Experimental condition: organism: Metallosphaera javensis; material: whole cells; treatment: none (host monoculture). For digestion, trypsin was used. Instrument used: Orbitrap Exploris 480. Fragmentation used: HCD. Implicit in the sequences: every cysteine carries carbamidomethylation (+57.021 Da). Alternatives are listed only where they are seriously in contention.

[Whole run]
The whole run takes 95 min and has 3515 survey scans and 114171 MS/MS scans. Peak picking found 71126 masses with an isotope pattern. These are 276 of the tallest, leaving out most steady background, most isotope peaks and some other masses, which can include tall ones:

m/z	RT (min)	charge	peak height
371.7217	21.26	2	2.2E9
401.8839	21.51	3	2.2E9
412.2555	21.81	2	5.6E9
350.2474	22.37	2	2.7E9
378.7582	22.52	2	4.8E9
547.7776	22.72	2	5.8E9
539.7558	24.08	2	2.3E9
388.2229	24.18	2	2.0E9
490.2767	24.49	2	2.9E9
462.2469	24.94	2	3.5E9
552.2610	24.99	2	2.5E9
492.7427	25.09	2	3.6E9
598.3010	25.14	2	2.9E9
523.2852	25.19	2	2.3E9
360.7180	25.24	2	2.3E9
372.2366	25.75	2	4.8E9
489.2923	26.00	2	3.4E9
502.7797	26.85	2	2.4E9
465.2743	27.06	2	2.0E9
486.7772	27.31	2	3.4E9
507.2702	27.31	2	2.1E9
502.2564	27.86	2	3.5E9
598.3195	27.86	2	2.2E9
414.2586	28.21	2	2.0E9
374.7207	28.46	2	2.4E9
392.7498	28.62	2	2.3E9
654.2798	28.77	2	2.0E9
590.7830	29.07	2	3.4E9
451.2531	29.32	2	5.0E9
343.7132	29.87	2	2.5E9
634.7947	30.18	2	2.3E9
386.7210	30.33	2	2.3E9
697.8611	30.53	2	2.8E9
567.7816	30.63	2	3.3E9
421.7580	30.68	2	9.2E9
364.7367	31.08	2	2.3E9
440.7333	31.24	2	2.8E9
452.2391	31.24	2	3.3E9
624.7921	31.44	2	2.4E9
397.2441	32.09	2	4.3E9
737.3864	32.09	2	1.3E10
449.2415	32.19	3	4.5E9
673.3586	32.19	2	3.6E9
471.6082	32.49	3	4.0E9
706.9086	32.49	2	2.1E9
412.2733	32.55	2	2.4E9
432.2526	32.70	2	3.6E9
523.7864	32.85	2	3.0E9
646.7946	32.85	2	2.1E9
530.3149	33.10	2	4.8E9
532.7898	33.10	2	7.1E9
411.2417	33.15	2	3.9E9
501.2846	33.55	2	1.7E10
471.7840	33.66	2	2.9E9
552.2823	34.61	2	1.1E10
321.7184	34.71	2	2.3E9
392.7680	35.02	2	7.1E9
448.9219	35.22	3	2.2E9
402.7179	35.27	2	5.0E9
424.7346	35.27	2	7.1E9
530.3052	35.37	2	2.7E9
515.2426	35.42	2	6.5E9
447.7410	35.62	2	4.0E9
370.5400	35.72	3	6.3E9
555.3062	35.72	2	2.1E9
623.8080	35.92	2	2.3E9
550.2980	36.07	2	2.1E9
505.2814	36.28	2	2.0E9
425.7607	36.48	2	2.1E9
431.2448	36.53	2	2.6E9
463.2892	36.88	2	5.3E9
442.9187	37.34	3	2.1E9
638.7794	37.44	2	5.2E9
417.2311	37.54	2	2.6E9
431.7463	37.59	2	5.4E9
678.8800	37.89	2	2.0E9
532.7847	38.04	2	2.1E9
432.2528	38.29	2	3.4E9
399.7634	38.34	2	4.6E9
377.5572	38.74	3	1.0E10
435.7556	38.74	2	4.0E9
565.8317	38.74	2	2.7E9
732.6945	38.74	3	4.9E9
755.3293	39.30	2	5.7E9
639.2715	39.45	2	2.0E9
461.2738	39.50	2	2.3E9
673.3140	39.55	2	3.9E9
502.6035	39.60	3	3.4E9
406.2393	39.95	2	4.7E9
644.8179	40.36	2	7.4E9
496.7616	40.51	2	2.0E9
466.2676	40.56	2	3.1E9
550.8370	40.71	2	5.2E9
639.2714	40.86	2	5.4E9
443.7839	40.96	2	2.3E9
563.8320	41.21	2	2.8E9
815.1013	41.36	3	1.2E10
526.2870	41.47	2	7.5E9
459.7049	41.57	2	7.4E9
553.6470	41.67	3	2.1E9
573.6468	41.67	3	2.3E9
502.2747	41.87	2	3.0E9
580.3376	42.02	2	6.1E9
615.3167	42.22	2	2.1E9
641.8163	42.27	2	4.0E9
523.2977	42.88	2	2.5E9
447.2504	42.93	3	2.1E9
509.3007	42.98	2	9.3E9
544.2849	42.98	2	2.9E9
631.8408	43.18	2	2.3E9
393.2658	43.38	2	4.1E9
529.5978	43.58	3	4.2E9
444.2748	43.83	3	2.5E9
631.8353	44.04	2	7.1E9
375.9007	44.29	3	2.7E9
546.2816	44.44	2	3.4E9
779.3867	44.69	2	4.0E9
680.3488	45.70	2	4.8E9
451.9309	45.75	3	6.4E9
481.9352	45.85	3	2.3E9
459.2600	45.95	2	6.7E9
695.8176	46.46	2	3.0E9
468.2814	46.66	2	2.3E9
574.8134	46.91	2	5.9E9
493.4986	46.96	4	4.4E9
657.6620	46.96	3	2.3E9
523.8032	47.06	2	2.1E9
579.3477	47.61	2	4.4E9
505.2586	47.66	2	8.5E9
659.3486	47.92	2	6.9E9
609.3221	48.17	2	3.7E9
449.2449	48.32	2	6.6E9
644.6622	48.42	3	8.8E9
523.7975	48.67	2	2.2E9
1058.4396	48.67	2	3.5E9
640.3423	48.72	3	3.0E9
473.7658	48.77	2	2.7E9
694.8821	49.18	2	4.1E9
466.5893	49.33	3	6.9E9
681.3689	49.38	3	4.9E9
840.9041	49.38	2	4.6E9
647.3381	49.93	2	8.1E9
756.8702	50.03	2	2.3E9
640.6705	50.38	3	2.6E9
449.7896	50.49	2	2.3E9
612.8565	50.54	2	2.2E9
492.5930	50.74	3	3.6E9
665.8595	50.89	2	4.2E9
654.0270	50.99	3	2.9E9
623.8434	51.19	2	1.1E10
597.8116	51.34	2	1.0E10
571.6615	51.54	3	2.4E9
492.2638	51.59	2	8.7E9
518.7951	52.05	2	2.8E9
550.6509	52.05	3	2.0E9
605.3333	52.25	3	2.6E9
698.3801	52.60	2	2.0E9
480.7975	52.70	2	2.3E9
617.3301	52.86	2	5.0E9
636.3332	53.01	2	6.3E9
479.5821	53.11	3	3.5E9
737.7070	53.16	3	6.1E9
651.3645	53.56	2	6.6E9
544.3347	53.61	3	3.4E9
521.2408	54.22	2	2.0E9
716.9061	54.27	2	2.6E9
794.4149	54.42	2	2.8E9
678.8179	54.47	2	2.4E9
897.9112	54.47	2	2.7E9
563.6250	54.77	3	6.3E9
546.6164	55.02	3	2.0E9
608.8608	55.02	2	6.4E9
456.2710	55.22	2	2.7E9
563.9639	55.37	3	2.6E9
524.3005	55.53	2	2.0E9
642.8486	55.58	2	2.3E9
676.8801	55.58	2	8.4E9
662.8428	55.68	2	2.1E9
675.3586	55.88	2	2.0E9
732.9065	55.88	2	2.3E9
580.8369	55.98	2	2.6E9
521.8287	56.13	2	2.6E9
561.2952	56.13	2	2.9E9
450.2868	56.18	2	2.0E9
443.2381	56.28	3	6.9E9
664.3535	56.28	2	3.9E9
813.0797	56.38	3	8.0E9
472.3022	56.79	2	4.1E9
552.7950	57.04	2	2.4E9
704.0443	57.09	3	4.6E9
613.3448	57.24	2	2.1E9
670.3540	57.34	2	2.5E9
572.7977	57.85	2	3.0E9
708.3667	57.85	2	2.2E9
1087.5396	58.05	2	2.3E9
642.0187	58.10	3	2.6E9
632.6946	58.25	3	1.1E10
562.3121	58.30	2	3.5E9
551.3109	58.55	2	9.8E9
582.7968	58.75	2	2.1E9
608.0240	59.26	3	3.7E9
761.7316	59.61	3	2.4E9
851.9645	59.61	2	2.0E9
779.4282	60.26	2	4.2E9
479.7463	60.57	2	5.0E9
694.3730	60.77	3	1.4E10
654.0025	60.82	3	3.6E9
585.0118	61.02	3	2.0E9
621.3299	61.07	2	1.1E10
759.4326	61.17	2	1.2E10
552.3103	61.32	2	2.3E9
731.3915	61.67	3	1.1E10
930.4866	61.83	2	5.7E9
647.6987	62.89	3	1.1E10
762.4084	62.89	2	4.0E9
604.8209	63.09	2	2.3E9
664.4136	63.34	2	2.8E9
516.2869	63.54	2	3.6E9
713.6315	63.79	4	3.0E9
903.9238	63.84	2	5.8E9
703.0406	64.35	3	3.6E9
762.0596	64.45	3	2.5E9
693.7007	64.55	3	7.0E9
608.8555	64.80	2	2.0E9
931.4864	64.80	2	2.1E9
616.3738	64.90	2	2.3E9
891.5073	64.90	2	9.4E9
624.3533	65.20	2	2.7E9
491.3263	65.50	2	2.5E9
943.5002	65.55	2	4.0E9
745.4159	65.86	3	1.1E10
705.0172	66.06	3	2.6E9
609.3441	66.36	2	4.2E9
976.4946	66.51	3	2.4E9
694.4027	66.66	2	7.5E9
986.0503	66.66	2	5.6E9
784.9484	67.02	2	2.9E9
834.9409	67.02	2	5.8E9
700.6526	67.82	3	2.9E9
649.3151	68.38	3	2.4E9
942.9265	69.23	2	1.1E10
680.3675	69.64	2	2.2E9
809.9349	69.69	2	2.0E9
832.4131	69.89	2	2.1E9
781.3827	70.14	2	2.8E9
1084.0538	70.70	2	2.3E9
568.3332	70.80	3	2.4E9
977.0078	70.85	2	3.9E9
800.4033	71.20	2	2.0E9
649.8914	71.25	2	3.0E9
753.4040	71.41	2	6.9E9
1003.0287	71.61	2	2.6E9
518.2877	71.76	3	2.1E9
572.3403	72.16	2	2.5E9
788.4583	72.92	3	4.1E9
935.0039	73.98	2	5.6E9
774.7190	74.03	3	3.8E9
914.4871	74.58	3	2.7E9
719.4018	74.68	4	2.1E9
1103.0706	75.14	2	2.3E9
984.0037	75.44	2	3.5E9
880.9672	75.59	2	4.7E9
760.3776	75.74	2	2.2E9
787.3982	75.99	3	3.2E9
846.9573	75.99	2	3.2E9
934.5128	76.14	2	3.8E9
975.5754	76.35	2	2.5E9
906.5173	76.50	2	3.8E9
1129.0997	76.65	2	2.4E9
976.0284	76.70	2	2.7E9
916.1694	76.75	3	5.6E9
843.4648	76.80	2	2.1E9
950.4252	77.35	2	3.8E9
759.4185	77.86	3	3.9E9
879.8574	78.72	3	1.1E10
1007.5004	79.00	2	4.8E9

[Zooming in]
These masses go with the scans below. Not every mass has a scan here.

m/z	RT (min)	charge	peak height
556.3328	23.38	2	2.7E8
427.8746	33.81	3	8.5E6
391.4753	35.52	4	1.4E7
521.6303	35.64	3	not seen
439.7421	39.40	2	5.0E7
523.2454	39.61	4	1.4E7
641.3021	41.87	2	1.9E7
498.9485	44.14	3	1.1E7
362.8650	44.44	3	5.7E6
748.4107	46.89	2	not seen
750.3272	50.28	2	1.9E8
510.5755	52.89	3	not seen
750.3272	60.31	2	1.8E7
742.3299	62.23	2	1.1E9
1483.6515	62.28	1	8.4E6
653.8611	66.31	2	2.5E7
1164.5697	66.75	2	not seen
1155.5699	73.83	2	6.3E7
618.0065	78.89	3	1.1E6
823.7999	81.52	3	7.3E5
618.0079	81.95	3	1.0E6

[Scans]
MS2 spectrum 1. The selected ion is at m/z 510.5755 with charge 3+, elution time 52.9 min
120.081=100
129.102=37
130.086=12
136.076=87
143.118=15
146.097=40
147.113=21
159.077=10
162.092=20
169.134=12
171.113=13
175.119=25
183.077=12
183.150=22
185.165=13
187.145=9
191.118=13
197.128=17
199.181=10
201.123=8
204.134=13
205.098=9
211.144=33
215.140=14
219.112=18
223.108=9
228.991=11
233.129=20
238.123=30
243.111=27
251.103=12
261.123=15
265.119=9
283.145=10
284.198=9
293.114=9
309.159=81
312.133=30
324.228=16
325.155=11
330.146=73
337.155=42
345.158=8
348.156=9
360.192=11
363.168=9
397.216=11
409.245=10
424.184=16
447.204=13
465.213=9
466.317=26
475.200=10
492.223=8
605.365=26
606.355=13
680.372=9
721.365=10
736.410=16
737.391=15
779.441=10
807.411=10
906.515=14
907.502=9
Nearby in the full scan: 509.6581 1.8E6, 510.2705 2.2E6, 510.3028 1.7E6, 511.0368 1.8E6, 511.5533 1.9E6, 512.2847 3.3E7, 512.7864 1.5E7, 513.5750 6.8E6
Plausible peptides: unassigned

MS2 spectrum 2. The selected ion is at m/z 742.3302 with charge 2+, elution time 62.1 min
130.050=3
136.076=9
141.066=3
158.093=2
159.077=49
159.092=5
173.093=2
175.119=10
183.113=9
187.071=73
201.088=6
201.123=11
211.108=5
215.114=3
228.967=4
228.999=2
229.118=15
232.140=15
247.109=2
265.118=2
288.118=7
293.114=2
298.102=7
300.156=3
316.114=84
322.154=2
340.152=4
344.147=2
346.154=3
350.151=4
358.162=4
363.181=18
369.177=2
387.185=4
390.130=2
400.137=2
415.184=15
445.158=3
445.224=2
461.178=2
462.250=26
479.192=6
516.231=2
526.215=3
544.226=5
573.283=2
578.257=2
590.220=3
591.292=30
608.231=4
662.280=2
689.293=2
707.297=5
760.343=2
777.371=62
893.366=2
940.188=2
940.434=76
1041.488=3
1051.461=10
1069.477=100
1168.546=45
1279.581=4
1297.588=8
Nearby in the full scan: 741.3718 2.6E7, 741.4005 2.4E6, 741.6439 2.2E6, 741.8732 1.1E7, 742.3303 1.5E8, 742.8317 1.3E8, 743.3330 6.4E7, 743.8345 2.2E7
Plausible peptides:
1. DAEVEYWEVMGR [99%]
Annotation: 175.119 y1, 232.140 y2, 363.181 y3, 462.250 y4, 591.292 y5, 777.371 y6, 940.434 y7, 1069.477 y8, 1168.546 y9, 1297.588 y10, 187.071 b2, 316.114 b3, 415.184 b4, 544.226 b5, 893.366 b7, 158.093 y1-17, 215.114 y2-17, 346.154 y3-17, 445.224 y4-17, 573.283 y5-18, 760.343 y6-17, 1051.461 y8-18, 1279.581 y10-18, 298.102 b3-18, 526.215 b5-18, 159.077 a2, 288.118 a3, 387.185 a4, 516.231 a5, 173.093 internal AE-28, 201.088 internal AE, 201.123 internal EV-28, 211.108 internal EV-18, 229.118 internal EV, 265.118 internal EY-28, 293.114 internal EY, 300.156 internal AEV, 322.154 internal YW-28, 340.152 internal EVE-18, 350.151 internal YW, 358.162 internal EVE, 479.192 internal EYW, 578.257 internal VEYW, 608.231 internal EYWE, 136.076 imm(Y), 159.092 imm(W)

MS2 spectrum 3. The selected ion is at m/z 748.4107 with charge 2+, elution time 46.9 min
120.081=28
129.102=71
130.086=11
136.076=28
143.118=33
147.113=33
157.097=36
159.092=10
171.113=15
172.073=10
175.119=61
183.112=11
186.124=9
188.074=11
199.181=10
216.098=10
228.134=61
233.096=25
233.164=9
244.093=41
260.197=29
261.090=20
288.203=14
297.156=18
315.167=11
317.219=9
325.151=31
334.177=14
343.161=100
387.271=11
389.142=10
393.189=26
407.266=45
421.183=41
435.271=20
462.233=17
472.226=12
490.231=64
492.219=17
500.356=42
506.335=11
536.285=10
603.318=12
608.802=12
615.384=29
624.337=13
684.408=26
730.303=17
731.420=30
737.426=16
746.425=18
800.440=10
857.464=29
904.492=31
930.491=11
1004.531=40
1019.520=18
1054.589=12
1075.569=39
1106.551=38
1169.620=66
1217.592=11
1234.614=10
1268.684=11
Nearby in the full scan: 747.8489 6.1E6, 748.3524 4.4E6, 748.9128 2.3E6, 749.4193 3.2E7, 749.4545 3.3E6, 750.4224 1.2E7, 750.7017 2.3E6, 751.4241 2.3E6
Plausible peptides:
1. GVAVN(deam)GFILYEGKK [99%]
Annotation: 147.113 y1, 624.337 y5, 737.426 y6, 1054.589 y9, 1169.620 y10, 1268.684 y11, 157.097 b2, 228.134 b3, 130.086 y1-17, 129.102 a2, 297.156 internal EGK-18, 315.167 internal EGK, 343.161 internal AVN(deam)G, 120.081 imm(F), 136.076 imm(Y)

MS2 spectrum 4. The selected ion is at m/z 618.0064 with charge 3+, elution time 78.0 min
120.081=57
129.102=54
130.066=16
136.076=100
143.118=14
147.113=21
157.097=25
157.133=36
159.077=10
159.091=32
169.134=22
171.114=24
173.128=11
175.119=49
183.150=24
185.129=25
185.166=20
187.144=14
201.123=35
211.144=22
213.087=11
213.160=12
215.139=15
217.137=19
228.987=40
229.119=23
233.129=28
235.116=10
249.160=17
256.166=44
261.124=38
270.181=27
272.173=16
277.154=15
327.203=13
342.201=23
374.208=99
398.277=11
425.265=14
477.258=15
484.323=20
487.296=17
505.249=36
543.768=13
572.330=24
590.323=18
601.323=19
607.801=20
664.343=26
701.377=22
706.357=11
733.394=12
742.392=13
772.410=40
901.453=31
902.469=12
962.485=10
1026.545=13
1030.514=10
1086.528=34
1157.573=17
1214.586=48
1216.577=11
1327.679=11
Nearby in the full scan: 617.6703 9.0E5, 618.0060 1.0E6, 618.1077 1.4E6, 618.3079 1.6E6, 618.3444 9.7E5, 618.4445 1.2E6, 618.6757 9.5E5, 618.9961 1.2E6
Plausible peptides:
1. VGVLGVIGAGQEAEFHIR [99%]
Annotation: 175.119 y1, 425.265 y3, 572.330 y4, 701.377 y5, 772.410 y6, 901.453 y7, 1086.528 y9, 543.768 y9^2, 1157.573 y10, 1214.586 y11, 607.801 y11^2, 1327.679 y12, 664.343 y12^2, 742.392 y14^2, 157.097 b2, 256.166 b3, 129.102 a2, 270.181 internal GVL, 327.203 internal GVLG, 120.081 imm(F)

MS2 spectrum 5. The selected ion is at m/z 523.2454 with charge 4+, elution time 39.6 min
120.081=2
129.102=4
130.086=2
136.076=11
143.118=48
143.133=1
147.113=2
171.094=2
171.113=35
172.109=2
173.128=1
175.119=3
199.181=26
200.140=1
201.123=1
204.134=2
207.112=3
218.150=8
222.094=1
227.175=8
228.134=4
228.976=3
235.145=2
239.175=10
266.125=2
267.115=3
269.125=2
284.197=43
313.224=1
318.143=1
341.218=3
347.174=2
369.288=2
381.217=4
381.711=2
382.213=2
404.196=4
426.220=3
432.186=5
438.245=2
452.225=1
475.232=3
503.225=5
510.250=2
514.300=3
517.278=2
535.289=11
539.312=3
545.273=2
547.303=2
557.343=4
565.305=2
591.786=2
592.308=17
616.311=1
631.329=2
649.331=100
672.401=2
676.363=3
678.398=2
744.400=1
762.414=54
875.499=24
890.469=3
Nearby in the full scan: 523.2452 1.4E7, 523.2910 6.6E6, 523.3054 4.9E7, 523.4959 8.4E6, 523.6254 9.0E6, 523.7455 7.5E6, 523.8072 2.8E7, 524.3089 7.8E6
Plausible peptides:
1. MYVCGPTVYDEVHIGHGR [90%]
Annotation: 175.119 y1, 426.220 y4, 539.312 y5, 676.363 y6, 510.250 y9^2, 591.786 y10^2, 267.115 a2, 136.076 imm(Y)
Probably co-isolated: GILLGGPGYAK (2+, m/z 523.31): 147.113 y1, 171.113 b2, 218.150 y2, 284.197 b3, 535.289 y5, 592.308 y6, 649.331 y7, 762.414 y8, 875.499 y9

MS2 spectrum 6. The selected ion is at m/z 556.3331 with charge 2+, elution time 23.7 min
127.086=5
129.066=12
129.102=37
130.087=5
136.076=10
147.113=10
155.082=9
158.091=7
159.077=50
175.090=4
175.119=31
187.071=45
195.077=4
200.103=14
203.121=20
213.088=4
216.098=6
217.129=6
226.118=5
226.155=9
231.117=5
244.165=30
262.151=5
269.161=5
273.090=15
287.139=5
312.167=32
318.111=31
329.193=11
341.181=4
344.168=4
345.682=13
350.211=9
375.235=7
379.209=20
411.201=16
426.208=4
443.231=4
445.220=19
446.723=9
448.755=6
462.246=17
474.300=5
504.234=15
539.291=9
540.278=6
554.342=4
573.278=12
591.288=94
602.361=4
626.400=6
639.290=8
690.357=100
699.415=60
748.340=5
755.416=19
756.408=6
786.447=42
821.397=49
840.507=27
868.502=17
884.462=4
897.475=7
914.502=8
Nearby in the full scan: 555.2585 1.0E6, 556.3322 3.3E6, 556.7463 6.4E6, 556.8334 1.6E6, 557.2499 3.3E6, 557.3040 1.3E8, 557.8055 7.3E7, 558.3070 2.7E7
Plausible peptides:
1. RGVIQSNLPK [90%]
Annotation: 147.113 y1, 244.165 y2, 554.342 b5, 755.416 b7, 868.502 b8, 129.102 y1-18, 130.087 y1-17, 226.155 y2-18, 269.161 b5-17^2, 840.507 a8

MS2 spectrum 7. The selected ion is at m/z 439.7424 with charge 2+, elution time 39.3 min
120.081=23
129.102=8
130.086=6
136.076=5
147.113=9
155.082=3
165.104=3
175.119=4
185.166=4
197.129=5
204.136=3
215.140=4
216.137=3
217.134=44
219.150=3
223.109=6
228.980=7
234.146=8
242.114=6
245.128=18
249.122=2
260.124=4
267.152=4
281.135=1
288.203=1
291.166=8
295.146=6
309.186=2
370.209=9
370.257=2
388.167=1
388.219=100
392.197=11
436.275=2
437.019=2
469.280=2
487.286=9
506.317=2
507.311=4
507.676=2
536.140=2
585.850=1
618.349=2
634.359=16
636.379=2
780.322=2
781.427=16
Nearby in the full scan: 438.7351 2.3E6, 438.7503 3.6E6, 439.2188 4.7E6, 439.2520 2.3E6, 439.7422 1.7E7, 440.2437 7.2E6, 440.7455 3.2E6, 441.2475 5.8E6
Plausible peptides:
1. PFFVPGSK [99%]
Annotation: 147.113 y1, 234.146 y2, 291.166 y3, 388.219 y4, 487.286 y5, 634.359 y6, 781.427 y7, 245.128 b2, 392.197 b3, 129.102 y1-18, 130.086 y1-17, 216.137 y2-18, 370.209 y4-18, 469.280 y5-18, 217.134 a2, 155.082 internal PG, 197.129 internal VP, 242.114 internal PGS, 267.152 internal FF-28, 295.146 internal FF, 120.081 imm(F)

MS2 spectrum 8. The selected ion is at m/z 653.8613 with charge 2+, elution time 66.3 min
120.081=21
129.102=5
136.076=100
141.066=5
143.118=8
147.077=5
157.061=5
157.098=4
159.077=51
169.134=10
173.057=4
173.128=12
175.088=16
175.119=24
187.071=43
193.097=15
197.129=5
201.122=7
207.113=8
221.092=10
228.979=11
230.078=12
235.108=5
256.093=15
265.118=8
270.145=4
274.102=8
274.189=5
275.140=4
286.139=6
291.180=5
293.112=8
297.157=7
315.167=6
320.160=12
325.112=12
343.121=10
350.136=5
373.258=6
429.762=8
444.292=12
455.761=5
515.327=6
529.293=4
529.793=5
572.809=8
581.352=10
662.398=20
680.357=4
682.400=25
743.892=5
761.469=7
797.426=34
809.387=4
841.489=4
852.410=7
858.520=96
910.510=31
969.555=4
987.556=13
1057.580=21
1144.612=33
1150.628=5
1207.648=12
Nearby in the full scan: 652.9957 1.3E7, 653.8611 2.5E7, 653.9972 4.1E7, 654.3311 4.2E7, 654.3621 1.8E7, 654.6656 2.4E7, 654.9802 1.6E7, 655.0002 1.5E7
Plausible peptides:
1. VGYEPVFNLLR [99%]
Annotation: 175.119 y1, 515.327 y4, 662.398 y5, 761.469 y6, 858.520 y7, 429.762 y7^2, 987.556 y8, 1150.628 y9, 1207.648 y10, 157.098 b2, 320.160 b3, 841.489 y7-17, 969.555 y8-18, 129.102 a2, 350.136 internal GYE, 120.081 imm(F), 136.076 imm(Y)
Probably co-isolated: DASSLGDGLSFLDTHAVVR (3+, m/z 654.00): 187.071 b2, 274.102 b3, 274.189 y2, 373.258 y3, 444.292 y4, 581.352 y5, 682.400 y6, 797.426 y7, 910.510 y8, 1057.580 y9, 1144.612 y10

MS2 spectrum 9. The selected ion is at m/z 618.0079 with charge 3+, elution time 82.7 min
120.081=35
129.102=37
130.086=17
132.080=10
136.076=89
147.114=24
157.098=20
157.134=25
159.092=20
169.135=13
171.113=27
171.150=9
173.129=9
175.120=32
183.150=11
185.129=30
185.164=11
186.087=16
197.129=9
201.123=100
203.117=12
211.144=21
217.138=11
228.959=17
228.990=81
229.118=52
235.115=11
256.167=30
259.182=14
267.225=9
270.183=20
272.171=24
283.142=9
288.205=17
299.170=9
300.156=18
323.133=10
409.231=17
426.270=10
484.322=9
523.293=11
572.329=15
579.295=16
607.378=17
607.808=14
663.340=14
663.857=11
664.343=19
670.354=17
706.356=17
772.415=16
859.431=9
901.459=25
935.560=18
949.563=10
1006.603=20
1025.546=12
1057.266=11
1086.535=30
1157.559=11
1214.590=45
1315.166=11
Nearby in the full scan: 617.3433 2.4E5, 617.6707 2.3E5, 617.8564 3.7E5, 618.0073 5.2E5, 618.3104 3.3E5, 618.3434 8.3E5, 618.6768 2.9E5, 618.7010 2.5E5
Same precursor as scan 4, but 5 min later. Recurring here: scan 4's y4, y6, y7, y9, y10, y11, y11^2 and y12^2.
Plausible peptides:
1. VGVLGVIGAGQEAEFHIR [99%]
Annotation: 175.120 y1, 288.205 y2, 572.329 y4, 772.415 y6, 901.459 y7, 1086.535 y9, 1157.559 y10, 579.295 y10^2, 1214.590 y11, 607.808 y11^2, 664.343 y12^2, 157.098 b2, 256.167 b3, 426.270 b5, 129.102 a2, 186.087 internal GAG, 270.183 internal GVL, 299.170 internal IGAG, 120.081 imm(F)

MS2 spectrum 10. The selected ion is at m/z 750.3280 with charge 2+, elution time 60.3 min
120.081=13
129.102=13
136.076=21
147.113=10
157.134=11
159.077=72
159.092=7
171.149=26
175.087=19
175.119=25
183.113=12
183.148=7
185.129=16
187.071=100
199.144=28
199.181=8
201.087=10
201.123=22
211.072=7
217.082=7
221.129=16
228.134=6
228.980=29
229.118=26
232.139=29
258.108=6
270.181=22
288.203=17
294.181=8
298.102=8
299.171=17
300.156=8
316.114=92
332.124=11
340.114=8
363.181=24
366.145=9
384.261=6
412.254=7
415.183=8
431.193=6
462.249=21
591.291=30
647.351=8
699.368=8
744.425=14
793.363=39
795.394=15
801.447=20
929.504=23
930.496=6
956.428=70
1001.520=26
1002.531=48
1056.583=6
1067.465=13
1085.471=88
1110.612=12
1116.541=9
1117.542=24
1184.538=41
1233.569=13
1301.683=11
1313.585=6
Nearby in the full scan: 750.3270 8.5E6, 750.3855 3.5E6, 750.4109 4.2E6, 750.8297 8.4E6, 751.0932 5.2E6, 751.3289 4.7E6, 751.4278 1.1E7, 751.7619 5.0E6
Against scan 2, the neutral mass is about 16.00 Da heavier. The peaks in common include scan 2's b2, b3, b4, y1, y2, y3, y4 and y5. Shifted by that mass: that scan's y6 to 793.363, y7 to 956.428, y8 to 1085.471, y9 to 1184.538, y10 to 1313.585.
Plausible peptides:
1. DAEVEYW(ox)EVMGR [99%]
Annotation: 175.119 y1, 232.139 y2, 363.181 y3, 462.249 y4, 591.291 y5, 793.363 y6, 956.428 y7, 1085.471 y8, 1184.538 y9, 1313.585 y10, 187.071 b2, 316.114 b3, 415.183 b4, 1067.465 y8-18, 298.102 b3-18, 159.077 a2, 201.087 internal AE, 201.123 internal EV-28, 229.118 internal EV, 300.156 internal AEV, 332.124 internal W(ox)E, 366.145 internal YW(ox), 431.193 internal W(ox)EV, 136.076 imm(Y), 159.092 imm(W)

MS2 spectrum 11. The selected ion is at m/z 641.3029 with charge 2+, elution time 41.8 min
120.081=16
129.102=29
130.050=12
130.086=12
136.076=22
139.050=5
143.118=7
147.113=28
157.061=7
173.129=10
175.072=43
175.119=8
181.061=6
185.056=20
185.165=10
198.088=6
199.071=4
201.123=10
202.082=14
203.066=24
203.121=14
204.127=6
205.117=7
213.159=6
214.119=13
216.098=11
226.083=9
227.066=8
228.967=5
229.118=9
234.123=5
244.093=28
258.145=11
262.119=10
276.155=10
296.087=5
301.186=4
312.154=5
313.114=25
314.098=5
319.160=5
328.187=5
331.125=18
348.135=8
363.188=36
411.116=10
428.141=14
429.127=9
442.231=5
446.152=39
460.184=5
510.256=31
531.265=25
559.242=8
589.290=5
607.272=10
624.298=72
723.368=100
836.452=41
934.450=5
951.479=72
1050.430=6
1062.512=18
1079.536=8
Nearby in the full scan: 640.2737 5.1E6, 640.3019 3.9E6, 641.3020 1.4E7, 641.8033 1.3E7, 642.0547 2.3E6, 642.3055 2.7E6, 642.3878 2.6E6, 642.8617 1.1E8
Plausible peptides:
1. DSQDIVNFSEK [99%]
Annotation: 147.113 y1, 276.155 y2, 363.188 y3, 510.256 y4, 624.298 y5, 723.368 y6, 836.452 y7, 951.479 y8, 1079.536 y9, 203.066 b2, 331.125 b3, 446.152 b4, 559.242 b5, 129.102 y1-18, 130.086 y1-17, 258.145 y2-18, 607.272 y5-17, 934.450 y8-17, 1062.512 y9-17, 531.265 y9-18^2, 185.056 b2-18, 313.114 b3-18, 314.098 b3-17, 428.141 b4-18, 429.127 b4-17, 175.072 a2, 185.165 internal IV-28, 198.088 internal SQ-18, 201.123 internal DI-28, 213.159 internal IV, 214.119 internal VN, 216.098 internal SQ, 229.118 internal DI, 234.123 internal NF-28, 244.093 internal QD, 262.119 internal NF, 328.187 internal DIV, 442.231 internal DIVN, 120.081 imm(F)

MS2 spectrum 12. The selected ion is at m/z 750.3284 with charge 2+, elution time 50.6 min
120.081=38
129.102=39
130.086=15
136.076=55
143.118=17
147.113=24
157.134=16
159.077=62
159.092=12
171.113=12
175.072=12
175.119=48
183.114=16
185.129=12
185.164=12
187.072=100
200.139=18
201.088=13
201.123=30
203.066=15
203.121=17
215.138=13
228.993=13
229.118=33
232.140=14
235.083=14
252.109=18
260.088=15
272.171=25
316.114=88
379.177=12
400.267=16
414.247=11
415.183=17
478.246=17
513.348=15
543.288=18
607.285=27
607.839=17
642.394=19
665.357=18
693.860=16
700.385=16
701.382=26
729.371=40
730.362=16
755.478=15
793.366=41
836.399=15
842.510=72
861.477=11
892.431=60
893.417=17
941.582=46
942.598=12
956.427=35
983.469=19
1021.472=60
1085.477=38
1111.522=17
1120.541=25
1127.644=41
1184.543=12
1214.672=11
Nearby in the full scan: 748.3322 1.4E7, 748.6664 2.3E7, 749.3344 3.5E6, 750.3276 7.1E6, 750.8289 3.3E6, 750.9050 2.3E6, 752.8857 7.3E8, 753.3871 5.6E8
Same precursor as scan 10, but 10 min earlier. A modification may sit on another residue here, which would move the fragments between the two sites. Recurring here: scan 10's b3, b4, y1, y2, y6, y7, y8 and y9.
Plausible peptides:
1. DAEVEYWEVM(ox)GR [99%]
Annotation: 175.119 y1, 232.140 y2, 379.177 y3, 478.246 y4, 607.285 y5, 793.366 y6, 956.427 y7, 1085.477 y8, 1184.543 y9, 187.072 b2, 316.114 b3, 415.183 b4, 414.247 y4-64, 543.288 y5-64, 729.371 y6-64, 892.431 y7-64, 1021.472 y8-64, 1120.541 y9-64, 159.077 a2, 136.076 imm(Y), 159.092 imm(W)

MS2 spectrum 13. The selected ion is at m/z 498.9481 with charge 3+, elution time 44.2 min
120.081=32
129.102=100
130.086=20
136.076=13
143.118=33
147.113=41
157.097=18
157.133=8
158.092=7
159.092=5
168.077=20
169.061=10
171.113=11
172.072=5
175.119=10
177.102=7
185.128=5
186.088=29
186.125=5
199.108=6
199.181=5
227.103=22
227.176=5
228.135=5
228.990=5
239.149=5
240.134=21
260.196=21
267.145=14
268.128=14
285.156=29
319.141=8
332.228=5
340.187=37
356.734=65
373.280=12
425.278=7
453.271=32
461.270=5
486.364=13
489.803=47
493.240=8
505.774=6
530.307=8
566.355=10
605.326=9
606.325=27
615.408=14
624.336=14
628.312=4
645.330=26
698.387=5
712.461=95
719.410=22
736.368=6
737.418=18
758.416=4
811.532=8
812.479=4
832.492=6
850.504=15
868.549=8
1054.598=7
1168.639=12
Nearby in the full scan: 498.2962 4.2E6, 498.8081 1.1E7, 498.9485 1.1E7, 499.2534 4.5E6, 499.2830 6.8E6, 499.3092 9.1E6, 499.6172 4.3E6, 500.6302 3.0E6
Against scan 3, the neutral mass is about 0.98 Da lighter. Recurring here: that scan's b2, b3, y1, y5, y6 and y9. Shifted by that mass: scan 3's y10 to 1168.639.
Plausible peptides:
1. GVAVNGFILYEGKK [99%]
Annotation: 147.113 y1, 332.228 y3, 461.270 y4, 624.336 y5, 737.418 y6, 850.504 y7, 1054.598 y9, 1168.639 y10, 719.410 y13^2, 157.097 b2, 228.135 b3, 645.330 b7, 758.416 b8, 130.086 y1-17, 606.325 y5-18, 832.492 y7-18, 628.312 b7-17, 129.102 a2, 285.156 internal AVN, 319.141 internal NGF, 120.081 imm(F), 136.076 imm(Y)

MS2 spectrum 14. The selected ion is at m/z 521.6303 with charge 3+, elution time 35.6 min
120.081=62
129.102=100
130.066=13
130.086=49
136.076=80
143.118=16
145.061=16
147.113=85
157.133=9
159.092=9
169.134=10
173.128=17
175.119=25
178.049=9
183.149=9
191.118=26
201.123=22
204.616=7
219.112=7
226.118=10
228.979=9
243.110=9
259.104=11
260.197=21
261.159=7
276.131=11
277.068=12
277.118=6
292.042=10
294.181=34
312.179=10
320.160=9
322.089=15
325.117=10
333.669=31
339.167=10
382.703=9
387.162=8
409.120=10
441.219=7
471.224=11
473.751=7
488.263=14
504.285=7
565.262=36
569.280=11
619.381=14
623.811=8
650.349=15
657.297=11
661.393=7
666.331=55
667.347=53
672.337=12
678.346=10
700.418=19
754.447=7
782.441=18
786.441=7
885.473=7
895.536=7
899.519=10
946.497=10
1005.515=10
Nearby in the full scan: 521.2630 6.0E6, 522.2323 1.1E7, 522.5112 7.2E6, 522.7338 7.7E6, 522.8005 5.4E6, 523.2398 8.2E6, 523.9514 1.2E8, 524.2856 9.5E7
Plausible peptides:
1. ALRDPNPVVIFGHK [90%]
Annotation: 147.113 y1, 488.263 y4, 700.418 y6, 667.347 b6, 382.703 b7^2, 129.102 y1-18, 130.086 y1-17, 782.441 y7-17, 157.133 a2, 120.081 imm(F)

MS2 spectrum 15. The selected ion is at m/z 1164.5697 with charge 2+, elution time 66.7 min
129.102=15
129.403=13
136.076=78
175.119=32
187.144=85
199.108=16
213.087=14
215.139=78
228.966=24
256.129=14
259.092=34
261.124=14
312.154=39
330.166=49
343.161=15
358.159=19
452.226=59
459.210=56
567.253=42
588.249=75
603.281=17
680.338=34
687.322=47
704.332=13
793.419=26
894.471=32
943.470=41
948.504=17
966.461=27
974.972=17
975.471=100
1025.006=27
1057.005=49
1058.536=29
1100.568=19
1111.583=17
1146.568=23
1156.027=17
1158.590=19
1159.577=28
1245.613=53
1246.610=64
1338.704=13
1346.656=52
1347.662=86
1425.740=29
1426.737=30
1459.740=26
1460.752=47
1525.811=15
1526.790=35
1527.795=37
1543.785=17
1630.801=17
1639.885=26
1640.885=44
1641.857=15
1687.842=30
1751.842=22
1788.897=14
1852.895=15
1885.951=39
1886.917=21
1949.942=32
Plausible peptides:
1. TIYPTGSM(ox)LTSTYTLLDYNR with an M+2 precursor [98%]
Annotation: 175.119 y1, 452.226 y3, 567.253 y4, 680.338 y5, 793.419 y6, 894.471 y7, 1158.590 y9, 1245.613 y10, 1346.656 y11, 1459.740 y12, 974.972 y17^2, 215.139 b2, 966.461 y17-17^2, 187.144 a2, 256.129 internal PTG, 343.161 internal PTGS, 603.281 internal PTGSM(ox)L, 136.076 imm(Y), 975.471 y17^2 iso1, 1246.610 y10 iso1, 1347.662 y11 iso1, 1460.752 y12 iso1

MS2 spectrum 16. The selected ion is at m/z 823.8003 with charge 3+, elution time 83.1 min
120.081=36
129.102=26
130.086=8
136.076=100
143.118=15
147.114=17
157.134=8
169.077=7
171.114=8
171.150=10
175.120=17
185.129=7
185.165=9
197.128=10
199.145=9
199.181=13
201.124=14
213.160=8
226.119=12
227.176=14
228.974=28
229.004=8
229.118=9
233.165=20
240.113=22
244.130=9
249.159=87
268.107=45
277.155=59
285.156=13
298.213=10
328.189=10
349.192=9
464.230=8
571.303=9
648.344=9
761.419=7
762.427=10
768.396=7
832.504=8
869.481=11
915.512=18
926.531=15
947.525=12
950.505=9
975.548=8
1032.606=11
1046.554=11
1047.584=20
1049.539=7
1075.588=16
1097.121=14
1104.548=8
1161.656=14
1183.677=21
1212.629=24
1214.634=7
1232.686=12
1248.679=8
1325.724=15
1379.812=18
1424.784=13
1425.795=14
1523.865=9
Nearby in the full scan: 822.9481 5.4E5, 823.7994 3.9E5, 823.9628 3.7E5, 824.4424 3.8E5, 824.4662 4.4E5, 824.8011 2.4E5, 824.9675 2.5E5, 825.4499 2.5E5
Plausible peptides:
1. YLVGSVLDVVVLHQSVIGLEAMK [99%]
Annotation: 147.114 y1, 349.192 y3, 648.344 y6, 761.419 y7, 947.525 y9, 1075.588 y10, 1212.629 y11, 1325.724 y12, 1424.784 y13, 1523.865 y14, 762.427 y14^2, 869.481 y16^2, 975.548 y18^2, 1047.584 y20^2, 1097.121 y21^2, 277.155 b2, 129.102 y1-18, 130.086 y1-17, 249.159 a2, 143.118 internal IG-28, 171.114 internal IG, 171.150 internal VV-28, 185.165 internal LV-28, 199.145 internal VV, 201.124 internal LD-28, 213.160 internal LV, 226.119 internal VGS-18, 229.118 internal LD, 244.130 internal VGS, 298.213 internal VVV, 328.189 internal VLD, 136.076 imm(Y), 1425.795 y13 iso1

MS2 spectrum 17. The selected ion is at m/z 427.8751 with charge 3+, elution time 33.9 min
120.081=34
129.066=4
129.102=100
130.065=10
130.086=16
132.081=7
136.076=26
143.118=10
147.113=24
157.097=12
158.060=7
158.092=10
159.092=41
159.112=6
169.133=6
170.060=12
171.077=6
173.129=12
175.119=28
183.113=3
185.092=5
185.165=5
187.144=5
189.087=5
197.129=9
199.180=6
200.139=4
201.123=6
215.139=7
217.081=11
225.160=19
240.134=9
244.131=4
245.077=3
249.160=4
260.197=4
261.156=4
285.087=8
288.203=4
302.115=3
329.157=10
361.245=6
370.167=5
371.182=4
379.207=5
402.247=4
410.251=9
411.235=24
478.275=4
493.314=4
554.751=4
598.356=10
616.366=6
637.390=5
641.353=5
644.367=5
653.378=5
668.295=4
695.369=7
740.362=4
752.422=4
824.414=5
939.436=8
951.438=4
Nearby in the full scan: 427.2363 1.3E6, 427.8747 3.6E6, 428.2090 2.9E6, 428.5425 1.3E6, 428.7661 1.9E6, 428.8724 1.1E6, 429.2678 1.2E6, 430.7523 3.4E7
Plausible peptides:
1. GVWDESDFAKK [99%]
Annotation: 147.113 y1, 493.314 y4, 695.369 y6, 824.414 y7, 939.436 y8, 157.097 b2, 130.086 y1-17, 554.751 y9-17^2, 129.102 a2, 120.081 imm(F), 159.092 imm(W)

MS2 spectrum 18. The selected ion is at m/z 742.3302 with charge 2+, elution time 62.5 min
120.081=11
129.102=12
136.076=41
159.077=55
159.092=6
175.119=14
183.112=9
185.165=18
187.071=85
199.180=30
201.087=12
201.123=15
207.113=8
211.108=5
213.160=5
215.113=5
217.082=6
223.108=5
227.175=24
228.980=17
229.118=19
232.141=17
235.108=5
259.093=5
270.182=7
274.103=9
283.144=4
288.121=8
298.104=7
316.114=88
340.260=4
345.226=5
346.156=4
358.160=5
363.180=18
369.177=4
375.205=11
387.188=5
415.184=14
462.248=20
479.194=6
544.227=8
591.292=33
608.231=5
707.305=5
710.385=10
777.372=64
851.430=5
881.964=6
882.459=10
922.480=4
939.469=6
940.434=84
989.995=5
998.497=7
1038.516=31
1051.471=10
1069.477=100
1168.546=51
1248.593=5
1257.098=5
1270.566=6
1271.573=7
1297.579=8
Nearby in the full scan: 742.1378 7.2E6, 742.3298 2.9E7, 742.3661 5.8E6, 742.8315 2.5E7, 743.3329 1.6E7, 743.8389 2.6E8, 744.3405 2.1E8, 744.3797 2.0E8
Same precursor as scan 2 and at about the same time. The peaks in common include that scan's y3, y4, y5, y6, y7, y8, y9 and y10.
Plausible peptides:
1. DAEVEYWEVMGR [99%]
Annotation: 175.119 y1, 232.141 y2, 363.180 y3, 462.248 y4, 591.292 y5, 777.372 y6, 940.434 y7, 1069.477 y8, 1168.546 y9, 1297.579 y10, 187.071 b2, 316.114 b3, 415.184 b4, 544.227 b5, 215.113 y2-17, 346.156 y3-17, 1051.471 y8-18, 298.104 b3-18, 159.077 a2, 288.121 a3, 387.188 a4, 201.087 internal AE, 201.123 internal EV-28, 211.108 internal EV-18, 229.118 internal EV, 358.160 internal EVE, 479.194 internal EYW, 608.231 internal EYWE, 136.076 imm(Y), 159.092 imm(W)

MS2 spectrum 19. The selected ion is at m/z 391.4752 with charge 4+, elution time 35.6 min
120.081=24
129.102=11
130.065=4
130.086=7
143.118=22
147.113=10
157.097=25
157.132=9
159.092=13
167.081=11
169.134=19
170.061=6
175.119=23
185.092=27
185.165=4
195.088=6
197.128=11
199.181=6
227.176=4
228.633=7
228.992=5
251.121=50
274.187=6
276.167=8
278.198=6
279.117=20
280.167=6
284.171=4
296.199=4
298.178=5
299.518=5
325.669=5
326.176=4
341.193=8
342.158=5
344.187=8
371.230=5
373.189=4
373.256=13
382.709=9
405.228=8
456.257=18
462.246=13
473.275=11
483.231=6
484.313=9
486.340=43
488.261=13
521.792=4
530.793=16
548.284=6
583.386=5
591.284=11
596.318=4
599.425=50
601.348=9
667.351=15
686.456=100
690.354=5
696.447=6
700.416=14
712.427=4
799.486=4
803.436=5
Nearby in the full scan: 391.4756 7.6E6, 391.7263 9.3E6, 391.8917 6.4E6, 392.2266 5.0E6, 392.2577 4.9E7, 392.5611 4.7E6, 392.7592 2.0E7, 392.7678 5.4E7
Same neutral mass as scan 14, in a different charge state and at about the same time. Recurring here: scan 14's b6, b7^2, y1, y4 and y6.
Plausible peptides:
1. ALRDPNPVVIFGHK [99%]
Annotation: 147.113 y1, 284.171 y2, 341.193 y3, 488.261 y4, 601.348 y5, 700.416 y6, 799.486 y7, 299.518 y8^3, 456.257 b4, 228.633 b4^2, 667.351 b6, 382.709 b7^2, 129.102 y1-18, 130.086 y1-17, 325.669 b6-17^2, 157.132 a2, 120.081 imm(F)

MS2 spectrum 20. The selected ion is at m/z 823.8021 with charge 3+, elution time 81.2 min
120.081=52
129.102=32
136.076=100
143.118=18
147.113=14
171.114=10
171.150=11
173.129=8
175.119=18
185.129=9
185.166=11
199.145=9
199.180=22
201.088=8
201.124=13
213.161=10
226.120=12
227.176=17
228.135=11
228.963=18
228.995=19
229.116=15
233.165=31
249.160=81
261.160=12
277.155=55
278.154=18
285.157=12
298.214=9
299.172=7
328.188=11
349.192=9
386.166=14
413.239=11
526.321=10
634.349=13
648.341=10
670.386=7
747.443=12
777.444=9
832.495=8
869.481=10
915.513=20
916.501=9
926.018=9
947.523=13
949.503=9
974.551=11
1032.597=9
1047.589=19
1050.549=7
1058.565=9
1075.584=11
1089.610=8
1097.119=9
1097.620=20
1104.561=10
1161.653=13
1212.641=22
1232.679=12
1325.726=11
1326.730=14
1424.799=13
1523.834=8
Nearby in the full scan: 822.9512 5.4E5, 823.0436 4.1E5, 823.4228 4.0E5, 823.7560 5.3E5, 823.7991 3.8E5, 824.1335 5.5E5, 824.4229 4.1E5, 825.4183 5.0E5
The same precursor as scan 16, but 2 min earlier. Recurring here: scan 16's y9, y10, y11, y12, y13, y16^2, y20^2 and y21^2.
Plausible peptides:
1. YLVGSVLDVVVLHQSVIGLEAMK [90%]
Annotation: 147.113 y1, 278.154 y2, 349.192 y3, 648.341 y6, 947.523 y9, 1075.584 y10, 1212.641 y11, 1325.726 y12, 1424.799 y13, 869.481 y16^2, 926.018 y17^2, 1047.589 y20^2, 1097.119 y21^2, 277.155 b2, 129.102 y1-18, 1058.565 y10-17, 249.160 a2, 143.118 internal IG-28, 171.114 internal IG, 171.150 internal VV-28, 185.166 internal LV-28, 199.145 internal VV, 201.088 internal EA, 201.124 internal LD-28, 213.161 internal LV, 229.116 internal LD, 298.214 internal VVV, 328.188 internal VLD, 413.239 internal DVVV, 136.076 imm(Y), 1097.620 y21^2 iso1, 1326.730 y12 iso1

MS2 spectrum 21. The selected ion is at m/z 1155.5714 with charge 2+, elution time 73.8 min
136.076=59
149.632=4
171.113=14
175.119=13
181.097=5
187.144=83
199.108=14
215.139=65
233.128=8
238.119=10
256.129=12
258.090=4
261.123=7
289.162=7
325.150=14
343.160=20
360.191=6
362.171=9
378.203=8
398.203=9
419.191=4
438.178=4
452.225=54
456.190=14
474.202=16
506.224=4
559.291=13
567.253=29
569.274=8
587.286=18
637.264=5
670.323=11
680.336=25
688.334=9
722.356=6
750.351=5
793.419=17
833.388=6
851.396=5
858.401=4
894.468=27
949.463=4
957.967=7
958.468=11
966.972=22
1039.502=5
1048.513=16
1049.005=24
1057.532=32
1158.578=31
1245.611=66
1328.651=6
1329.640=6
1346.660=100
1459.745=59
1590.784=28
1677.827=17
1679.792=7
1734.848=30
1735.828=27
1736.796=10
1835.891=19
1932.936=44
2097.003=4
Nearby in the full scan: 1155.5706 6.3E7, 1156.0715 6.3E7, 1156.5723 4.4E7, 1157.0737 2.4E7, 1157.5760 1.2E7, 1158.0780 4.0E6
Plausible peptides:
1. TIYPTGSMLTSTYTLLDYNR [99%]
Annotation: 175.119 y1, 289.162 y2, 452.225 y3, 567.253 y4, 680.336 y5, 793.419 y6, 894.468 y7, 1057.532 y8, 1158.578 y9, 1245.611 y10, 1346.660 y11, 1459.745 y12, 1590.784 y13, 1677.827 y14, 1734.848 y15, 1835.891 y16, 1932.936 y17, 966.972 y17^2, 1048.513 y18^2, 215.139 b2, 378.203 b3, 851.396 b8, 1328.651 y11-18, 1329.640 y11-17, 957.967 y17-18^2, 958.468 y17-17^2, 360.191 b3-18, 833.388 b8-18, 187.144 a2, 171.113 internal PT-28, 181.097 internal PT-18, 199.108 internal PT, 233.128 internal YP-28, 238.119 internal PTG-18, 256.129 internal PTG, 261.123 internal YP, 343.160 internal PTGS, 362.171 internal YPT, 419.191 internal YPTG, 474.202 internal PTGSM, 506.224 internal LDYN, 587.286 internal PTGSML, 136.076 imm(Y)

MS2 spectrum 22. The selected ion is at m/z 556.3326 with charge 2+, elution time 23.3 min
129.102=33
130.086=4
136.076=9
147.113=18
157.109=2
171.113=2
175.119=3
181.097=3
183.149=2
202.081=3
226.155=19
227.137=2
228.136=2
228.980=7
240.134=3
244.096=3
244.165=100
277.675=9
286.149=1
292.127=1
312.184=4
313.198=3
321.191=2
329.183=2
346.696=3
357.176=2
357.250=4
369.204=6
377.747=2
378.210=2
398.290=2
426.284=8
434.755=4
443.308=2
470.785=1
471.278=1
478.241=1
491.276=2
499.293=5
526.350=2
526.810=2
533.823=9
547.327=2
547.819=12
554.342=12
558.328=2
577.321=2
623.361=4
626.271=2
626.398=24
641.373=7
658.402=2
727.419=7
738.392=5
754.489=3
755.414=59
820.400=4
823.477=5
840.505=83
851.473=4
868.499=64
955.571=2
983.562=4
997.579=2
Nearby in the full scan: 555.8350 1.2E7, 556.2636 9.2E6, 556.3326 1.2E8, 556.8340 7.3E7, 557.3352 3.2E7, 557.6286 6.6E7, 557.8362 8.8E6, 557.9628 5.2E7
The same precursor as scan 6 and at about the same time. Shared peaks include that scan's b5, b7, b8, y1 and y2.
Plausible peptides:
1. RGVIQSNLPK [99%]
Annotation: 147.113 y1, 244.165 y2, 357.250 y3, 558.328 y5, 955.571 y9, 313.198 b3, 426.284 b4, 554.342 b5, 277.675 b5^2, 641.373 b6, 321.191 b6^2, 755.414 b7, 378.210 b7^2, 868.499 b8, 434.755 b8^2, 129.102 y1-18, 130.086 y1-17, 226.155 y2-18, 227.137 y2-17, 623.361 b6-18, 312.184 b6-18^2, 738.392 b7-17, 369.204 b7-18^2, 851.473 b8-17, 398.290 a4, 526.350 a5, 727.419 a7, 840.505 a8, 547.327 p-18^2, 547.819 p-17^2, 202.081 internal SN, 228.136 internal NL, 329.183 internal IQS

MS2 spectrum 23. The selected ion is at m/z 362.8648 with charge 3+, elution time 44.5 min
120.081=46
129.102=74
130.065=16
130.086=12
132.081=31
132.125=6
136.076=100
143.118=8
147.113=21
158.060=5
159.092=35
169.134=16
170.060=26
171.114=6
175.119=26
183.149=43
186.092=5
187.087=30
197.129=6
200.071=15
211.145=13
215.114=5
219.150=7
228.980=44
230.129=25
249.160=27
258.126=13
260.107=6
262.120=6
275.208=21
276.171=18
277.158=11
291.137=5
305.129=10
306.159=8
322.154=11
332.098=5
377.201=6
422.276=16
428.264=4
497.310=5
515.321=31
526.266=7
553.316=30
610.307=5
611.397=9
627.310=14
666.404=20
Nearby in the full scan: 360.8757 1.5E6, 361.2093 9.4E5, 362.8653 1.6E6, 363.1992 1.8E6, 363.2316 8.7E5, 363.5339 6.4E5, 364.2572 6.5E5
Plausible peptides:
1. AWYLMFKK [95%]
Annotation: 147.113 y1, 275.208 y2, 422.276 y3, 553.316 y4, 277.158 y4^2, 666.404 y5, 258.126 b2, 129.102 y1-18, 130.086 y1-17, 230.129 a2, 120.081 imm(F), 136.076 imm(Y), 159.092 imm(W)

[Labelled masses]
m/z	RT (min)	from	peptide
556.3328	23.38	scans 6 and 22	RGVIQSNLPK
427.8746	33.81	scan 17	GVWDESDFAKK
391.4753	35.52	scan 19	ALRDPNPVVIFGHK
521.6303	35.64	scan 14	ALRDPNPVVIFGHK
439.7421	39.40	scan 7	PFFVPGSK
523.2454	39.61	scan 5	MYVCGPTVYDEVHIGHGR
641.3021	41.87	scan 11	DSQDIVNFSEK
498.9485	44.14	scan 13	GVAVNGFILYEGKK
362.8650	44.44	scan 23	AWYLMFKK
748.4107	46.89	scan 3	GVAVN(deam)GFILYEGKK
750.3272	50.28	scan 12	DAEVEYWEVM(ox)GR
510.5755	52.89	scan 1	unlabelled
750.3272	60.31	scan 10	DAEVEYW(ox)EVMGR
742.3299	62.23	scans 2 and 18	DAEVEYWEVMGR
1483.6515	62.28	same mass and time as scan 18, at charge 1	DAEVEYWEVMGR
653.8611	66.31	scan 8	VGYEPVFNLLR
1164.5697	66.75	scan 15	TIYPTGSM(ox)LTSTYTLLDYNR with an M+2 precursor
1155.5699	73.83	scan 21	TIYPTGSMLTSTYTLLDYNR
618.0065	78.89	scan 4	VGVLGVIGAGQEAEFHIR
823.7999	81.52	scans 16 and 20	YLVGSVLDVVVLHQSVIGLEAMK
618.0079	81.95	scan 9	VGVLGVIGAGQEAEFHIR